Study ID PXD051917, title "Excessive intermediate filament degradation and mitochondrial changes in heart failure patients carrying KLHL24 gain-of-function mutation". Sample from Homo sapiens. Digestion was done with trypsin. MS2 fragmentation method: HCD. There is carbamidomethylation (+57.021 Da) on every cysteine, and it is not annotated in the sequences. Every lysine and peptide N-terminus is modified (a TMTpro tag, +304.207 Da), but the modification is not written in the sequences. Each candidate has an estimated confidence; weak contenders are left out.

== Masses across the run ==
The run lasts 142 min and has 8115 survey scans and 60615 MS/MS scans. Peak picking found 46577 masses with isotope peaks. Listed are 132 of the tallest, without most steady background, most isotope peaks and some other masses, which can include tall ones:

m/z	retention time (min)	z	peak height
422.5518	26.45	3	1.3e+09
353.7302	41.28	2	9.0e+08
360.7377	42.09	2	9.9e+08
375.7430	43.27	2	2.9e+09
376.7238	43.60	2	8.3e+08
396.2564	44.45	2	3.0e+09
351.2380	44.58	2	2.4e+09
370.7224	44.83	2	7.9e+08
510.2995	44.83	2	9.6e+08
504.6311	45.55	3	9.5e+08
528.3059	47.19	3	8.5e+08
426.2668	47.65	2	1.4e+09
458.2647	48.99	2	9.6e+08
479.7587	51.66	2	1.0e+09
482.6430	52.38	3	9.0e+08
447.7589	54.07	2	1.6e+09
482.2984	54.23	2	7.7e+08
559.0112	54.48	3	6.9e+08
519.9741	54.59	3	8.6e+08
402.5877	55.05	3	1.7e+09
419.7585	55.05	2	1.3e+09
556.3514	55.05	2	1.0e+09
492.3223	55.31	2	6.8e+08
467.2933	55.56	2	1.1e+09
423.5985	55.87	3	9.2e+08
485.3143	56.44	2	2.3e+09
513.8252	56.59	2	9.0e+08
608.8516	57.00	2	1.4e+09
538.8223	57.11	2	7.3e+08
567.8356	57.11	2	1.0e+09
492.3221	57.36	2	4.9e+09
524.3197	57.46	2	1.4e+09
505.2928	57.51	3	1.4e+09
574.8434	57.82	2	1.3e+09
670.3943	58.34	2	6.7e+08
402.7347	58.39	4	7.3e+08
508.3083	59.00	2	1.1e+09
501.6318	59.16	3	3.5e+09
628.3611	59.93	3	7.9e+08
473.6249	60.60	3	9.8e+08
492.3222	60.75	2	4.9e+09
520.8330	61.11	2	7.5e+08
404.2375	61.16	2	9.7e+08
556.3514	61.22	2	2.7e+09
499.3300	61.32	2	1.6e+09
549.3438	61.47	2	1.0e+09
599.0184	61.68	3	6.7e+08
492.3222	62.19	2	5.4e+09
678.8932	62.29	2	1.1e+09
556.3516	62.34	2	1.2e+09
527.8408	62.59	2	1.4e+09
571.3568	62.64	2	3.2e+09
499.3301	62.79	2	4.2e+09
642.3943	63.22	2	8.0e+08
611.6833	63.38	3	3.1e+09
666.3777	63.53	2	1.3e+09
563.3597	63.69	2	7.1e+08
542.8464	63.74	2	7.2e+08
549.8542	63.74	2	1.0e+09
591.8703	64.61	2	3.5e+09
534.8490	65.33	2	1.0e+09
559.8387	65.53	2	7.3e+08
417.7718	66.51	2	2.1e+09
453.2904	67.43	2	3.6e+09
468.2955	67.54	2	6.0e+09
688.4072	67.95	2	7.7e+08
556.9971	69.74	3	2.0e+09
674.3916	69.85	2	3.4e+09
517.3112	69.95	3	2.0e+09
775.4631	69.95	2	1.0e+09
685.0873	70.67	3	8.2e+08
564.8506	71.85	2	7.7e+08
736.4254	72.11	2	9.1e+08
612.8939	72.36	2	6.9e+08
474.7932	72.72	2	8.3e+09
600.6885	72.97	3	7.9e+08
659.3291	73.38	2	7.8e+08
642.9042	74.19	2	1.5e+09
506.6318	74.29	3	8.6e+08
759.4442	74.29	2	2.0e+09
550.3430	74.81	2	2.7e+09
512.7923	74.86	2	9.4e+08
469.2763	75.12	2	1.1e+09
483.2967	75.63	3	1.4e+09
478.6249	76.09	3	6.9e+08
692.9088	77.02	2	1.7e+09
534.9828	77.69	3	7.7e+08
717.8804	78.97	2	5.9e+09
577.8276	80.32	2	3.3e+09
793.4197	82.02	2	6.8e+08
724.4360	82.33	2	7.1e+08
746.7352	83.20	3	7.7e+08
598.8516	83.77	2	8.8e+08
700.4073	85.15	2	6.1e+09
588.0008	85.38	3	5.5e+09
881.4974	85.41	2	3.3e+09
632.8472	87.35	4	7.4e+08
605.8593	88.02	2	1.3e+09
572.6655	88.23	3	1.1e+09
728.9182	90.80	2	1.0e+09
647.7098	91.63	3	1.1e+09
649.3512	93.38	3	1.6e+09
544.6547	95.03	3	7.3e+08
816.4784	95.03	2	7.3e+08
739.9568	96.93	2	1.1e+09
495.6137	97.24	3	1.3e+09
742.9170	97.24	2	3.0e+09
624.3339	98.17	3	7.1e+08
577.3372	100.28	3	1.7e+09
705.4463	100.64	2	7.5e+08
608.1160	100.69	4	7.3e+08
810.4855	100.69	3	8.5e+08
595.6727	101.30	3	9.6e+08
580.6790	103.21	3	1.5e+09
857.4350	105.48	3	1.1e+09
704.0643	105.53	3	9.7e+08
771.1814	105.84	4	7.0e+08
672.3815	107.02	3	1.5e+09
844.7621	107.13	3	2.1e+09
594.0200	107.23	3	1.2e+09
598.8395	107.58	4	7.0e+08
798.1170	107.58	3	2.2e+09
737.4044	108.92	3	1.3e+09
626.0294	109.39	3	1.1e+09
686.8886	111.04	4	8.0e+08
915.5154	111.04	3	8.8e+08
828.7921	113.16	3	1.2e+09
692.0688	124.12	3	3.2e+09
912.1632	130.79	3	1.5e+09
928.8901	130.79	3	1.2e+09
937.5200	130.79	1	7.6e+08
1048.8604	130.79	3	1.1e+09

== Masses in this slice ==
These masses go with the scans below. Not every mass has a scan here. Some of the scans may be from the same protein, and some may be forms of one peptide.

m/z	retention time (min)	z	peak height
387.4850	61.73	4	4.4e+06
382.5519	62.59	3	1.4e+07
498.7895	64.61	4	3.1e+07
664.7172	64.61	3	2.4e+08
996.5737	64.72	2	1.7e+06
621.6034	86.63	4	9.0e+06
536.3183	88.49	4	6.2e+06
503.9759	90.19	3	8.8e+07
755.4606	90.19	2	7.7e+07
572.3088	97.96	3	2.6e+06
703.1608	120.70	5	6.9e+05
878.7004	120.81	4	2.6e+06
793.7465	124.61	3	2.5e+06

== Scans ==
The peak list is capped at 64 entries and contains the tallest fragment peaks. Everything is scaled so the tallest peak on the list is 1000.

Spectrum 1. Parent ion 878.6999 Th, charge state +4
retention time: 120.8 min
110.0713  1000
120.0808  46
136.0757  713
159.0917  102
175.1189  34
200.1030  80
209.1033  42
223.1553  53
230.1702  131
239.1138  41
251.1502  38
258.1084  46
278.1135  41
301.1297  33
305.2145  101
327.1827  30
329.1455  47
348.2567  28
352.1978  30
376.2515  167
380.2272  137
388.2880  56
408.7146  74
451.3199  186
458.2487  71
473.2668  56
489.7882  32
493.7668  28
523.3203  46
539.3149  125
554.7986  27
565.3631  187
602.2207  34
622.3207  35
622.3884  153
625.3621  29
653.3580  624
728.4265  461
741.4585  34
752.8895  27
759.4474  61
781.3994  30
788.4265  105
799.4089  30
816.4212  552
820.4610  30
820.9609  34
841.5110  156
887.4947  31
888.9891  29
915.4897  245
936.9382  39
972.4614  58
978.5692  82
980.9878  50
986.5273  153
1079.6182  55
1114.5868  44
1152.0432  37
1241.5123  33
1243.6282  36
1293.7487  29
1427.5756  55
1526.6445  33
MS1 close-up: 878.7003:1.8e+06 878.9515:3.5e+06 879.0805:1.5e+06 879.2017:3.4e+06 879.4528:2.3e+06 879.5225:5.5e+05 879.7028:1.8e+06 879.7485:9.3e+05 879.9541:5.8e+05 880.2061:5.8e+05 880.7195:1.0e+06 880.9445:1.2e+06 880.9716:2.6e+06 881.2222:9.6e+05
Sequences that fit:
  AYNYVAQEVDDYHAFQTLTHIYNK (almost certain)
Source protein: UDP-glucose:glycoprotein glucosyltransferase 1 (UGGT1, Q9NYU2)
Assigned peaks: 110.0713 Imm-H, 120.0808 Imm-F, 136.0757 Imm-Y, 200.1030 int. AQ, 209.1033 int. HA, 223.1553 int. HI-CO, 239.1138 int. TH, 251.1502 int. HI, 258.1084 int. QE, 278.1135 int. YN, 301.1297 int. YH, 305.2145 cleaved tag, 329.1455 int. AQE, 348.2567 a1, 352.1978 int. LTH, 376.2515 b1, 451.3199 y1, 489.7882 y5²⁺, 539.3149 b2, 565.3631 y2, 625.3621 a3, 653.3580 b3, 728.4265 y3, 788.4265 a4, 816.4212 b4, 820.4610 y11²⁺, 820.9609 y11²⁺ isotope, 841.5110 y4, 887.4947 a5, 888.9891 y12²⁺, 915.4897 b5, 936.9382 b13²⁺, 972.4614 b14²⁺, 978.5692 y5, 986.5273 b6, 1079.6182 y6, 1114.5868 b7, 1152.0432 b17-NH3²⁺, 1243.6282 b8, 1293.7487 y8
Likely interfering peptide: AFVHWYVGEGMEEGEFSEAR, 3+, precursor 878.75. Ions: 175.1189 y1, 523.3203 b2, 622.3884 b3, 759.4474 b4, 1241.5123 y11, 1427.5756 y13, 1526.6445 y14

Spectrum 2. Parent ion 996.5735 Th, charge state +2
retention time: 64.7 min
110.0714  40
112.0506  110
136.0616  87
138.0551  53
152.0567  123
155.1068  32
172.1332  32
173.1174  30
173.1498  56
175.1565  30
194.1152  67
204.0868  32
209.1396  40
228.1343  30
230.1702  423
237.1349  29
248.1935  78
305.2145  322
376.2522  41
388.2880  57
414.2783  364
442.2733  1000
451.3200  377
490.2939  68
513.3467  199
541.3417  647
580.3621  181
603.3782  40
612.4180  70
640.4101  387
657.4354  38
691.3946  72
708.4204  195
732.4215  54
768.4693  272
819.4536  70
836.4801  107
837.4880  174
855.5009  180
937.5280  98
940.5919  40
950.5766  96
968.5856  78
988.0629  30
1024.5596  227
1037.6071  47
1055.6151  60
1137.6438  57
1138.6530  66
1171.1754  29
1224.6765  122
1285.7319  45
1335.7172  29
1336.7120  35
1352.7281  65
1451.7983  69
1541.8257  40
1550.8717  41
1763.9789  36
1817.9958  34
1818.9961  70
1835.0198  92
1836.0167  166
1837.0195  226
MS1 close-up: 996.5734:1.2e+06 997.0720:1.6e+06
Sequences that fit:
  HVVQSISTQQEK (almost certain)
Source protein: ATP synthase peripheral stalk subunit b, mitochondrial (ATP5PB, P24539)
Assigned peaks: 110.0714 Imm-H, 228.1343 int. VQ, 305.2145 cleaved tag, 414.2783 a1, 442.2733 b1, 451.3200 y1, 513.3467 a2, 541.3417 b2, 580.3621 y2, 612.4180 a3, 640.4101 b3, 691.3946 y3-NH3, 708.4204 y3, 768.4693 b4, 819.4536 y4-NH3, 836.4801 y4, 837.4880 b5-H2O, 855.5009 b5, 937.5280 y5, 940.5919 a6, 950.5766 b6-H2O, 968.5856 b6, 988.0629 prec-NH3²⁺, 1024.5596 y6, 1037.6071 b7-H2O, 1055.6151 b7, 1137.6438 y7, 1138.6530 b8-H2O, 1224.6765 y8, 1335.7172 y9-NH3, 1336.7120 y9-NH3 isotope, 1352.7281 y9, 1451.7983 y10, 1541.8257 b11, 1550.8717 y11

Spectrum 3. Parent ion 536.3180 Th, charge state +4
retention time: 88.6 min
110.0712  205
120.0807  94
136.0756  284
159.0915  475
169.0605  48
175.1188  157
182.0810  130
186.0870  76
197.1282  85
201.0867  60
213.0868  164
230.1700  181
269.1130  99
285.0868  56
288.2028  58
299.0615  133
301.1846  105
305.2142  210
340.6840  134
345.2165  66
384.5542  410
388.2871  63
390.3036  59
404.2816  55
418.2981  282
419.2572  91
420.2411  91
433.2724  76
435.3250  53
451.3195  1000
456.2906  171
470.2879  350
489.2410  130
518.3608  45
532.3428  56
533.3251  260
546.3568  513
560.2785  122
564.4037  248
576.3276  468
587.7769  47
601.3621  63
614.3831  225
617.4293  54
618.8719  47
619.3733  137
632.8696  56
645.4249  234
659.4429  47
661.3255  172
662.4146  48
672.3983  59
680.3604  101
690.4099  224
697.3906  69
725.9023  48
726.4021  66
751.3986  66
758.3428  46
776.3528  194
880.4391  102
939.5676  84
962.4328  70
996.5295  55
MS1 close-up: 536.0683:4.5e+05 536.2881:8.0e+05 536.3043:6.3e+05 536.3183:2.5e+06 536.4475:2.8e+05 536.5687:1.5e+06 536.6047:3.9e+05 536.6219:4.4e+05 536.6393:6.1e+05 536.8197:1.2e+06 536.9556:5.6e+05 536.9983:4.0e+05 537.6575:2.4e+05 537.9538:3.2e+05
Sequences that fit:
  LRDLHPDLEGQLK (almost certain)
Source protein: UDP-glucose:glycoprotein glucosyltransferase 1 (UGGT1, Q9NYU2)
Assigned peaks: 110.0712 Imm-H, 305.2142 cleaved tag, 345.2165 b3²⁺, 384.5542 b7³⁺, 390.3036 a1, 418.2981 b1, 451.3195 y1, 470.2879 b5²⁺, 564.4037 y2, 576.3276 b7²⁺, 632.8696 b8²⁺, 672.3983 b3-NH3, 697.3906 b9²⁺, 725.9023 b10²⁺, 726.4021 b10²⁺ isotope, 939.5676 b5
Likely interfering peptide: LQVWDTAGQER, 3+, precursor 536.29. Ions: 175.1188 y1, 489.2410 y4, 546.3568 b2, 560.2785 y5, 645.4249 b3, 661.3255 y6, 776.3528 y7, 962.4328 y8

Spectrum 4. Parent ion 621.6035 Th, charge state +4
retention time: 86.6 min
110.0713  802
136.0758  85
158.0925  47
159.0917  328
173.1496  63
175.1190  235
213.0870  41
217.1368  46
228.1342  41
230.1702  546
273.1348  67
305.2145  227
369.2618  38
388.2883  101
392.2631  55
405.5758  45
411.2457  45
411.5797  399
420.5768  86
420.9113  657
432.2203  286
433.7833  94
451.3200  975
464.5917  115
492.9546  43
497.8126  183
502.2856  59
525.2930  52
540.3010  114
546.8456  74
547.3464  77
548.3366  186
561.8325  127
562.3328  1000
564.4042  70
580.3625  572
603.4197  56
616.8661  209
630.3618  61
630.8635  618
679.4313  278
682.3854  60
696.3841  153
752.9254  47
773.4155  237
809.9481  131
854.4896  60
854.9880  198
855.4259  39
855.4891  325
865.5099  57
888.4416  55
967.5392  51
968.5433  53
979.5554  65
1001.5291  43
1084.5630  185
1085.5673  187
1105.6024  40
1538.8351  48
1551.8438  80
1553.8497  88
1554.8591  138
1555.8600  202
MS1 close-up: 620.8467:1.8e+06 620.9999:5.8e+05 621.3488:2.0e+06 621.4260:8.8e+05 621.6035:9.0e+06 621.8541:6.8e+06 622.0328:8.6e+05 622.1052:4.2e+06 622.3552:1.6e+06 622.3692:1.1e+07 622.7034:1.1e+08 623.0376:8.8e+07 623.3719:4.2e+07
Sequences that fit:
  KEQEHMINWVEK (almost certain)
Source protein: ATP synthase peripheral stalk subunit b, mitochondrial (ATP5PB, P24539)
Assigned peaks: 110.0713 Imm-H, 159.0917 Imm-W, 228.1342 int. IN, 305.2145 cleaved tag, 369.2618 b1²⁺, 420.9113 b5³⁺, 433.7833 b2²⁺, 451.3200 y1, 464.5917 b6³⁺, 497.8126 b3²⁺, 502.2856 b7³⁺, 540.3010 b8³⁺, 562.3328 b4²⁺, 580.3625 y2, 630.8635 b5²⁺, 679.4313 y3, 696.3841 b6²⁺, 752.9254 b7²⁺, 809.9481 b8²⁺, 865.5099 y4, 979.5554 y5

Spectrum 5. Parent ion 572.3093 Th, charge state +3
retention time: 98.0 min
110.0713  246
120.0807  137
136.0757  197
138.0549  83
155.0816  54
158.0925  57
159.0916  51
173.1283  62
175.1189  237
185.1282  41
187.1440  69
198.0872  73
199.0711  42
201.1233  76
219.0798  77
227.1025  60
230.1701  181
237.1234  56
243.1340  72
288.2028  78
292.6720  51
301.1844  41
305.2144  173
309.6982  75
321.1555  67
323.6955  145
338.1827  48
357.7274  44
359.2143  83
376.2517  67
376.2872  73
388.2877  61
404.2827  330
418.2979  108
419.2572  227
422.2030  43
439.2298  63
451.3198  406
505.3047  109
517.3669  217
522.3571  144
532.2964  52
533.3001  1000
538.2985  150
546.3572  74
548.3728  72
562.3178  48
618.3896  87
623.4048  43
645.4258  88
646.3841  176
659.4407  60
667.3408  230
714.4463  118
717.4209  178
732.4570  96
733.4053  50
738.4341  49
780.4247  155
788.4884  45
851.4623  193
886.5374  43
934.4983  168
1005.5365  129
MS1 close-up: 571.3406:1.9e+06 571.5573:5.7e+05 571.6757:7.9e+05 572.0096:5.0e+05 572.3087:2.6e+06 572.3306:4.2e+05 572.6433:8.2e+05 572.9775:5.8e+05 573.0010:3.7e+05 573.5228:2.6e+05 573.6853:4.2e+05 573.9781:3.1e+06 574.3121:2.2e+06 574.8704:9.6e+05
Sequences that fit:
  NNIAM(ox)ALEVTYR (almost certain)
Source protein: ATP synthase peripheral stalk subunit b, mitochondrial (ATP5PB, P24539)
Assigned peaks: 136.0757 Imm-Y, 158.0925 y1-NH3, 173.1283 int. VT-CO, 175.1189 y1, 185.1282 int. IA, 201.1233 int. VT, 219.0798 int. AM(ox), 243.1340 int. LE, 305.2144 cleaved tag, 321.1555 y2-NH3, 338.1827 y2, 419.2572 b1, 422.2030 y3-NH3, 439.2298 y3, 505.3047 a2, 533.3001 b2, 538.2985 y4, 618.3896 a3, 646.3841 b3, 667.3408 y5, 717.4209 b4, 780.4247 y6, 851.4623 y7, 934.4983 y8-CH4SO, 1005.5365 y9-CH4SO
Likely interfering peptide: VIQSLEDTAK, 3+, precursor 571.34. Ions: 451.3198 y1, 517.3669 b2, 522.3571 y2, 623.4048 y3, 645.4258 b3, 732.4570 b4, 738.4341 y4

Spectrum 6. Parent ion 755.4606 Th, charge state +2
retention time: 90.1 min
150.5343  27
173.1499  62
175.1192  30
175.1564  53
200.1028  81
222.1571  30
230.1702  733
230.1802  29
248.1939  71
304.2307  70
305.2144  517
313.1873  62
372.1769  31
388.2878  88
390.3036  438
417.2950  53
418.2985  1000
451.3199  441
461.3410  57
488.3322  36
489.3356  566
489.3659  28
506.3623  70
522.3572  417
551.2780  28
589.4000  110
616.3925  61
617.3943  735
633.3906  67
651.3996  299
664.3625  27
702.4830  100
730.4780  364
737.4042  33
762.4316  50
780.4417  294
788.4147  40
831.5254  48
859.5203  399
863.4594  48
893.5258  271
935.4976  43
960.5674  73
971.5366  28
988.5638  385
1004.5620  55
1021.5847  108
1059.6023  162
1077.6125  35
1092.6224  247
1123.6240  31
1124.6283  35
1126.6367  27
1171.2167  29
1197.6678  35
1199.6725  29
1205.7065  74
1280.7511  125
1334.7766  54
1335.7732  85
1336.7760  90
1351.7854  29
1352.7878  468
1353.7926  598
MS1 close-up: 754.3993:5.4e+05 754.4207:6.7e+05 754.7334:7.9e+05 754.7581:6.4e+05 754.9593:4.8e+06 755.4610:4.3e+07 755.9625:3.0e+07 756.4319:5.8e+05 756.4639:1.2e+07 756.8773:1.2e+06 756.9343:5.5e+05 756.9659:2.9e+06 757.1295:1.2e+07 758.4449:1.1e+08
Sequences that fit:
  LAQLEEAK (almost certain)
Source protein: ATP synthase peripheral stalk subunit b, mitochondrial (ATP5PB, P24539)
Assigned peaks: 200.1028 int. AQ, 305.2144 cleaved tag, 313.1873 int. AQL, 372.1769 int. LEE, 390.3036 a1, 418.2985 b1, 451.3199 y1, 461.3410 a2, 489.3356 b2, 522.3572 y2, 589.4000 a3, 617.3943 b3, 633.3906 y3-H2O, 651.3996 y3, 702.4830 a4, 730.4780 b4, 762.4316 y4-H2O, 780.4417 y4, 831.5254 a5, 859.5203 b5, 893.5258 y5, 960.5674 a6, 971.5366 b6-NH3, 988.5638 b6, 1004.5620 y6-NH3, 1021.5847 y6, 1059.6023 b7, 1092.6224 y7

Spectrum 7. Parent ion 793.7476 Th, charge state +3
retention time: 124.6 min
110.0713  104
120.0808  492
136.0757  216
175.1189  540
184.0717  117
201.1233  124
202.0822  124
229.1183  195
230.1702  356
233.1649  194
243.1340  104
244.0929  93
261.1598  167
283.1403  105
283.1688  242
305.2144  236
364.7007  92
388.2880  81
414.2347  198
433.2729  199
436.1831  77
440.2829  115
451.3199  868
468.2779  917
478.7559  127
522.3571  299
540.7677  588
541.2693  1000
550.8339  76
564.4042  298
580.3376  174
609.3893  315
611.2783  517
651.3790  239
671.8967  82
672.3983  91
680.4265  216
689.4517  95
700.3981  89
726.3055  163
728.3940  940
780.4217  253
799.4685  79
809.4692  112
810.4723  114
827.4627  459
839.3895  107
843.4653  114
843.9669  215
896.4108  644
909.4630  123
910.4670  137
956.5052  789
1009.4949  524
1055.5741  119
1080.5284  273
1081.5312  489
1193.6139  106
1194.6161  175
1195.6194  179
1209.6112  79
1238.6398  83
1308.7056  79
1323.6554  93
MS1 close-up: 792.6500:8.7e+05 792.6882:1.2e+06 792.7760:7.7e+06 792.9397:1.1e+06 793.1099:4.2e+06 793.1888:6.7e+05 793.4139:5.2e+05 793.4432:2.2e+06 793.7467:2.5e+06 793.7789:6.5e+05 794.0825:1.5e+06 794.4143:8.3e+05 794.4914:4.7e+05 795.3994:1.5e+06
Sequences that fit:
  YPYVEVNSILGIDSAYDR as its M+1 isotope (almost certain)
Source protein: UDP-glucose:glycoprotein glucosyltransferase 1 (UGGT1, Q9NYU2)
Assigned peaks: 136.0757 Imm-Y, 175.1189 y1, 305.2144 cleaved tag, 414.2347 int. VNSI, 436.1831 y3-NH3, 440.2829 a1, 468.2779 b1, 611.2783 y5, 700.3981 a3, 726.3055 y6, 728.3940 b3, 799.4685 a4, 827.4627 b4, 839.3895 y7, 896.4108 y8, 956.5052 b5, 1009.4949 y9, 1055.5741 b6, 1209.6112 y11, 1238.6398 b8-H2O, 1323.6554 y12

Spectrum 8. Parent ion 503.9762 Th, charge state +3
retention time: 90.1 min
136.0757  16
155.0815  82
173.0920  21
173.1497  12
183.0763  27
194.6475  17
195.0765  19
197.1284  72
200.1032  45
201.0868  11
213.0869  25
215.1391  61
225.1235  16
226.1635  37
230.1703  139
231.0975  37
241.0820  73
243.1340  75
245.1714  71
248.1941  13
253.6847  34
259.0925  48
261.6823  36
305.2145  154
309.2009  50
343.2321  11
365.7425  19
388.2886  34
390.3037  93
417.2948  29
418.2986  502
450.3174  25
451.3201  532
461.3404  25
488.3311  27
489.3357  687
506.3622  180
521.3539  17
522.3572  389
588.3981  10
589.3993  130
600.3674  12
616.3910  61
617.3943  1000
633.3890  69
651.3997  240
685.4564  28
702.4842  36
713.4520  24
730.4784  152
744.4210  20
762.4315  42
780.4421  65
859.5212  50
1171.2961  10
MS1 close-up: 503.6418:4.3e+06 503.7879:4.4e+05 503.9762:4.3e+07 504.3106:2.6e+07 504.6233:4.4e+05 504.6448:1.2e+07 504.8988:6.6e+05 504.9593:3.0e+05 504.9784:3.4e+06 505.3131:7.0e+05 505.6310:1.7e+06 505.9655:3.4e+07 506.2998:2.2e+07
Same neutral mass as scan 6, at another charge and at about the same time. Recurring here: that scan's b2, b3, b4, b5, y1, y2, y3 and y4.
Sequences that fit:
  LAQLEEAK (almost certain)
Source protein: ATP synthase peripheral stalk subunit b, mitochondrial (ATP5PB, P24539)
Assigned peaks: 173.0920 int. EA-CO, 183.0763 int. EA-H2O, 200.1032 int. AQ, 201.0868 int. EA, 215.1391 int. LE-CO, 225.1235 int. LE-H2O, 226.1635 y1²⁺, 231.0975 int. EE-CO, 241.0820 int. EE-H2O, 243.1340 int. LE, 259.0925 int. EE, 261.6823 y2²⁺, 305.2145 cleaved tag, 390.3037 a1, 418.2986 b1, 451.3201 y1, 461.3404 a2, 489.3357 b2, 522.3572 y2, 589.3993 a3, 600.3674 b3-NH3, 617.3943 b3, 633.3890 y3-H2O, 651.3997 y3, 702.4842 a4, 713.4520 b4-NH3, 730.4784 b4, 762.4315 y4-H2O, 780.4421 y4, 859.5212 b5

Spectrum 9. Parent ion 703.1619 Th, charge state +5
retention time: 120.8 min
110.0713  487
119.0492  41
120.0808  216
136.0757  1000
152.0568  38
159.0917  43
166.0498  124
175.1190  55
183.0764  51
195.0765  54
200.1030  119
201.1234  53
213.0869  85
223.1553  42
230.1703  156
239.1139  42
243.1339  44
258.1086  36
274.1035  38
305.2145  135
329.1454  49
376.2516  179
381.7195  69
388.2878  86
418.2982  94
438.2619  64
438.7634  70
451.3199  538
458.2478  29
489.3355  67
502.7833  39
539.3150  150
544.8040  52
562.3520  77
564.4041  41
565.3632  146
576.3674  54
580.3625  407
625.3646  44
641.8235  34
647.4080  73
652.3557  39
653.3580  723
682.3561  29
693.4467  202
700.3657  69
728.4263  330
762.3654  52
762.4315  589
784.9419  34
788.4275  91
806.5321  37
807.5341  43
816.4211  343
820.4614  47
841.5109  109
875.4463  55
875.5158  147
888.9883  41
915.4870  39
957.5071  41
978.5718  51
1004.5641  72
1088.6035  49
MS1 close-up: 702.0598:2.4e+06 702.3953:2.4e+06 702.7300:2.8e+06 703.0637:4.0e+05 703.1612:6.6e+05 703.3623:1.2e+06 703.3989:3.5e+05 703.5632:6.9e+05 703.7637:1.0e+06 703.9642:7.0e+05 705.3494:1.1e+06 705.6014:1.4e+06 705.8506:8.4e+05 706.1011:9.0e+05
Same neutral mass as scan 1, at another charge and at about the same time. Recurring here: that scan's b5, y1, y2, y3, y4, y5, y11²⁺ and y12²⁺.
Sequences that fit:
  AYNYVAQEVDDYHAFQTLTHIYNK (almost certain)
Source protein: UDP-glucose:glycoprotein glucosyltransferase 1 (UGGT1, Q9NYU2)
Assigned peaks: 110.0713 Imm-H, 120.0808 Imm-F, 136.0757 Imm-Y, 200.1030 int. AQ, 239.1139 int. TH, 258.1086 int. QE, 305.2145 cleaved tag, 329.1454 int. AQE, 376.2516 b1, 451.3199 y1, 539.3150 b2, 565.3632 y2, 625.3646 a3, 653.3580 b3, 728.4263 y3, 784.9419 y10²⁺, 788.4275 a4, 816.4211 b4, 820.4614 y11²⁺, 841.5109 y4, 888.9883 y12²⁺, 915.4870 b5, 978.5718 y5

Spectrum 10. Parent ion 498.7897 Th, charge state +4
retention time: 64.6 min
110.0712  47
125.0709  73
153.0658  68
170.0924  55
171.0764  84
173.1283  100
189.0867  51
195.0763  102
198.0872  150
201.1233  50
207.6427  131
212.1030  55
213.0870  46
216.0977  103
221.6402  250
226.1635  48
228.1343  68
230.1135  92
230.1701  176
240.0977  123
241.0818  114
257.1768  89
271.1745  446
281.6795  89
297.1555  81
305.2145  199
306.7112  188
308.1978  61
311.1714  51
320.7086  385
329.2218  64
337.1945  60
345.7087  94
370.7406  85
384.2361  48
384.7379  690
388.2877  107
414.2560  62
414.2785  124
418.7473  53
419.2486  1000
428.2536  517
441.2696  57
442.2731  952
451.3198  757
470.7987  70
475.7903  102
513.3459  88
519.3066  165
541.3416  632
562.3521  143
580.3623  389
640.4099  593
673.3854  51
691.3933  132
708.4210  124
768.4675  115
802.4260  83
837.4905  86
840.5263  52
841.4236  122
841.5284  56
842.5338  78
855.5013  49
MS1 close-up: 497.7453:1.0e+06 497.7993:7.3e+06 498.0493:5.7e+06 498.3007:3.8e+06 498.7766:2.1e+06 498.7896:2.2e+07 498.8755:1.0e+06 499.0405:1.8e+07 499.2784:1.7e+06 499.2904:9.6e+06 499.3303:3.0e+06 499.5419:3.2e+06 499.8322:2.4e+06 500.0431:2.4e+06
The same neutral mass as scan 2, at another charge and at about the same time. Recurring here: that scan's b1, b2, b3, b4, b5, y1, y2 and y3.
Sequences that fit:
  HVVQSISTQQEK (almost certain)
Source protein: ATP synthase peripheral stalk subunit b, mitochondrial (ATP5PB, P24539)
Assigned peaks: 110.0712 Imm-H, 171.0764 int. ST-H2O, 173.1283 int. SI-CO, 189.0867 int. ST, 198.0872 int. QS-H2O, 201.1233 int. SI, 212.1030 int. TQ-H2O, 216.0977 int. QS, 221.6402 b1²⁺, 226.1635 y1²⁺, 228.1343 int. VQ, 230.1135 int. TQ, 271.1745 b2²⁺, 281.6795 y2-H2O²⁺, 305.2145 cleaved tag, 320.7086 b3²⁺, 345.7087 y3-H2O²⁺, 384.7379 b4²⁺, 414.2785 a1, 418.7473 y4²⁺, 419.2486 b5-H2O²⁺, 428.2536 b5²⁺, 442.2731 b1, 451.3198 y1, 475.7903 b6-H2O²⁺, 513.3459 a2, 519.3066 b7-H2O²⁺, 541.3416 b2, 562.3521 y2-H2O, 580.3623 y2, 640.4099 b3, 691.3933 y3-NH3, 708.4210 y3, 768.4675 b4, 837.4905 b5-H2O, 855.5013 b5

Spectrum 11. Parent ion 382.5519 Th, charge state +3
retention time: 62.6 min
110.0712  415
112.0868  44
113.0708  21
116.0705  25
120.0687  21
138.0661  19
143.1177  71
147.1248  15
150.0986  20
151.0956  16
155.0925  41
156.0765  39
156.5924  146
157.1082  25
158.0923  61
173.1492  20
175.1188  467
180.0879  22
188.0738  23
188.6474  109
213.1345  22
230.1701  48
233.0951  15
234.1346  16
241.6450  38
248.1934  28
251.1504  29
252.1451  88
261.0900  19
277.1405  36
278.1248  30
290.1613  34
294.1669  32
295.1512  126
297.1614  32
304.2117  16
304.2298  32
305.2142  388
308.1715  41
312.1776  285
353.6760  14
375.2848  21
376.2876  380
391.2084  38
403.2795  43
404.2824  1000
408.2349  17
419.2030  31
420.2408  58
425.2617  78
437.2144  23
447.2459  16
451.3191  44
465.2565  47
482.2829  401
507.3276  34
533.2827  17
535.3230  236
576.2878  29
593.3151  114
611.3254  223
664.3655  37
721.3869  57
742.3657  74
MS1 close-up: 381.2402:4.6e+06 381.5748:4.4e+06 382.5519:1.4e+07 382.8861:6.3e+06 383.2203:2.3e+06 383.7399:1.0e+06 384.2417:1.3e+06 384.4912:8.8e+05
Sequences that fit:
  VMEGLHR (almost certain)
Source protein: UDP-glucose:glycoprotein glucosyltransferase 1 (UGGT1, Q9NYU2)
Assigned peaks: 110.0712 Imm-H, 112.0868 Imm-R-NH3, 156.5924 y2²⁺, 157.1082 y1-H2O, 158.0923 y1-NH3, 175.1188 y1, 213.1345 y3²⁺, 233.0951 int. ME-CO, 241.6450 y4²⁺, 251.1504 int. LH, 261.0900 int. ME, 294.1669 y2-H2O, 295.1512 y2-NH3, 297.1614 y5-H2O²⁺, 305.2142 cleaved tag, 308.1715 int. GLH, 312.1776 y2, 376.2876 a1, 404.2824 b1, 408.2349 y3-NH3, 425.2617 y3, 437.2144 int. EGLH, 465.2565 y4-NH3, 482.2829 y4, 507.3276 a2, 535.3230 b2, 593.3151 y5-H2O, 611.3254 y5, 664.3655 b3, 721.3869 b4, 742.3657 y6

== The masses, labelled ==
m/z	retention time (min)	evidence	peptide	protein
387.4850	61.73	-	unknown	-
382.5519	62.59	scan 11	VMEGLHR	UGGT1
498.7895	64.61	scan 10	HVVQSISTQQEK	ATP5PB
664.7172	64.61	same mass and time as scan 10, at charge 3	HVVQSISTQQEK	ATP5PB
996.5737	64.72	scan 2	HVVQSISTQQEK	ATP5PB
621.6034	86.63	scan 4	KEQEHMINWVEK	ATP5PB
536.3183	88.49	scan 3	LRDLHPDLEGQLK	UGGT1
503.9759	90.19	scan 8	LAQLEEAK	ATP5PB
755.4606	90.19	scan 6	LAQLEEAK	ATP5PB
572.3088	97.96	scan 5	NNIAM(ox)ALEVTYR	ATP5PB
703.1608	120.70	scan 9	AYNYVAQEVDDYHAFQTLTHIYNK	UGGT1
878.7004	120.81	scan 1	AYNYVAQEVDDYHAFQTLTHIYNK	UGGT1
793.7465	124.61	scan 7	YPYVEVNSILGIDSAYDR as its M+1 isotope	UGGT1

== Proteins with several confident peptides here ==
- Scans 1, 3, 7, 9 and 11: 4 peptides of UDP-glucose:glycoprotein glucosyltransferase 1 (UGGT1, Q9NYU2). These scans cover residues 290-302, 420-426, 554-577 and 597-614 of its 1555 residues.
- Scans 2, 4, 5, 6, 8 and 10: 4 peptides of ATP synthase peripheral stalk subunit b, mitochondrial (ATP5PB, P24539). These scans cover residues 132-139, 172-183 and 210-233 of its 256 residues.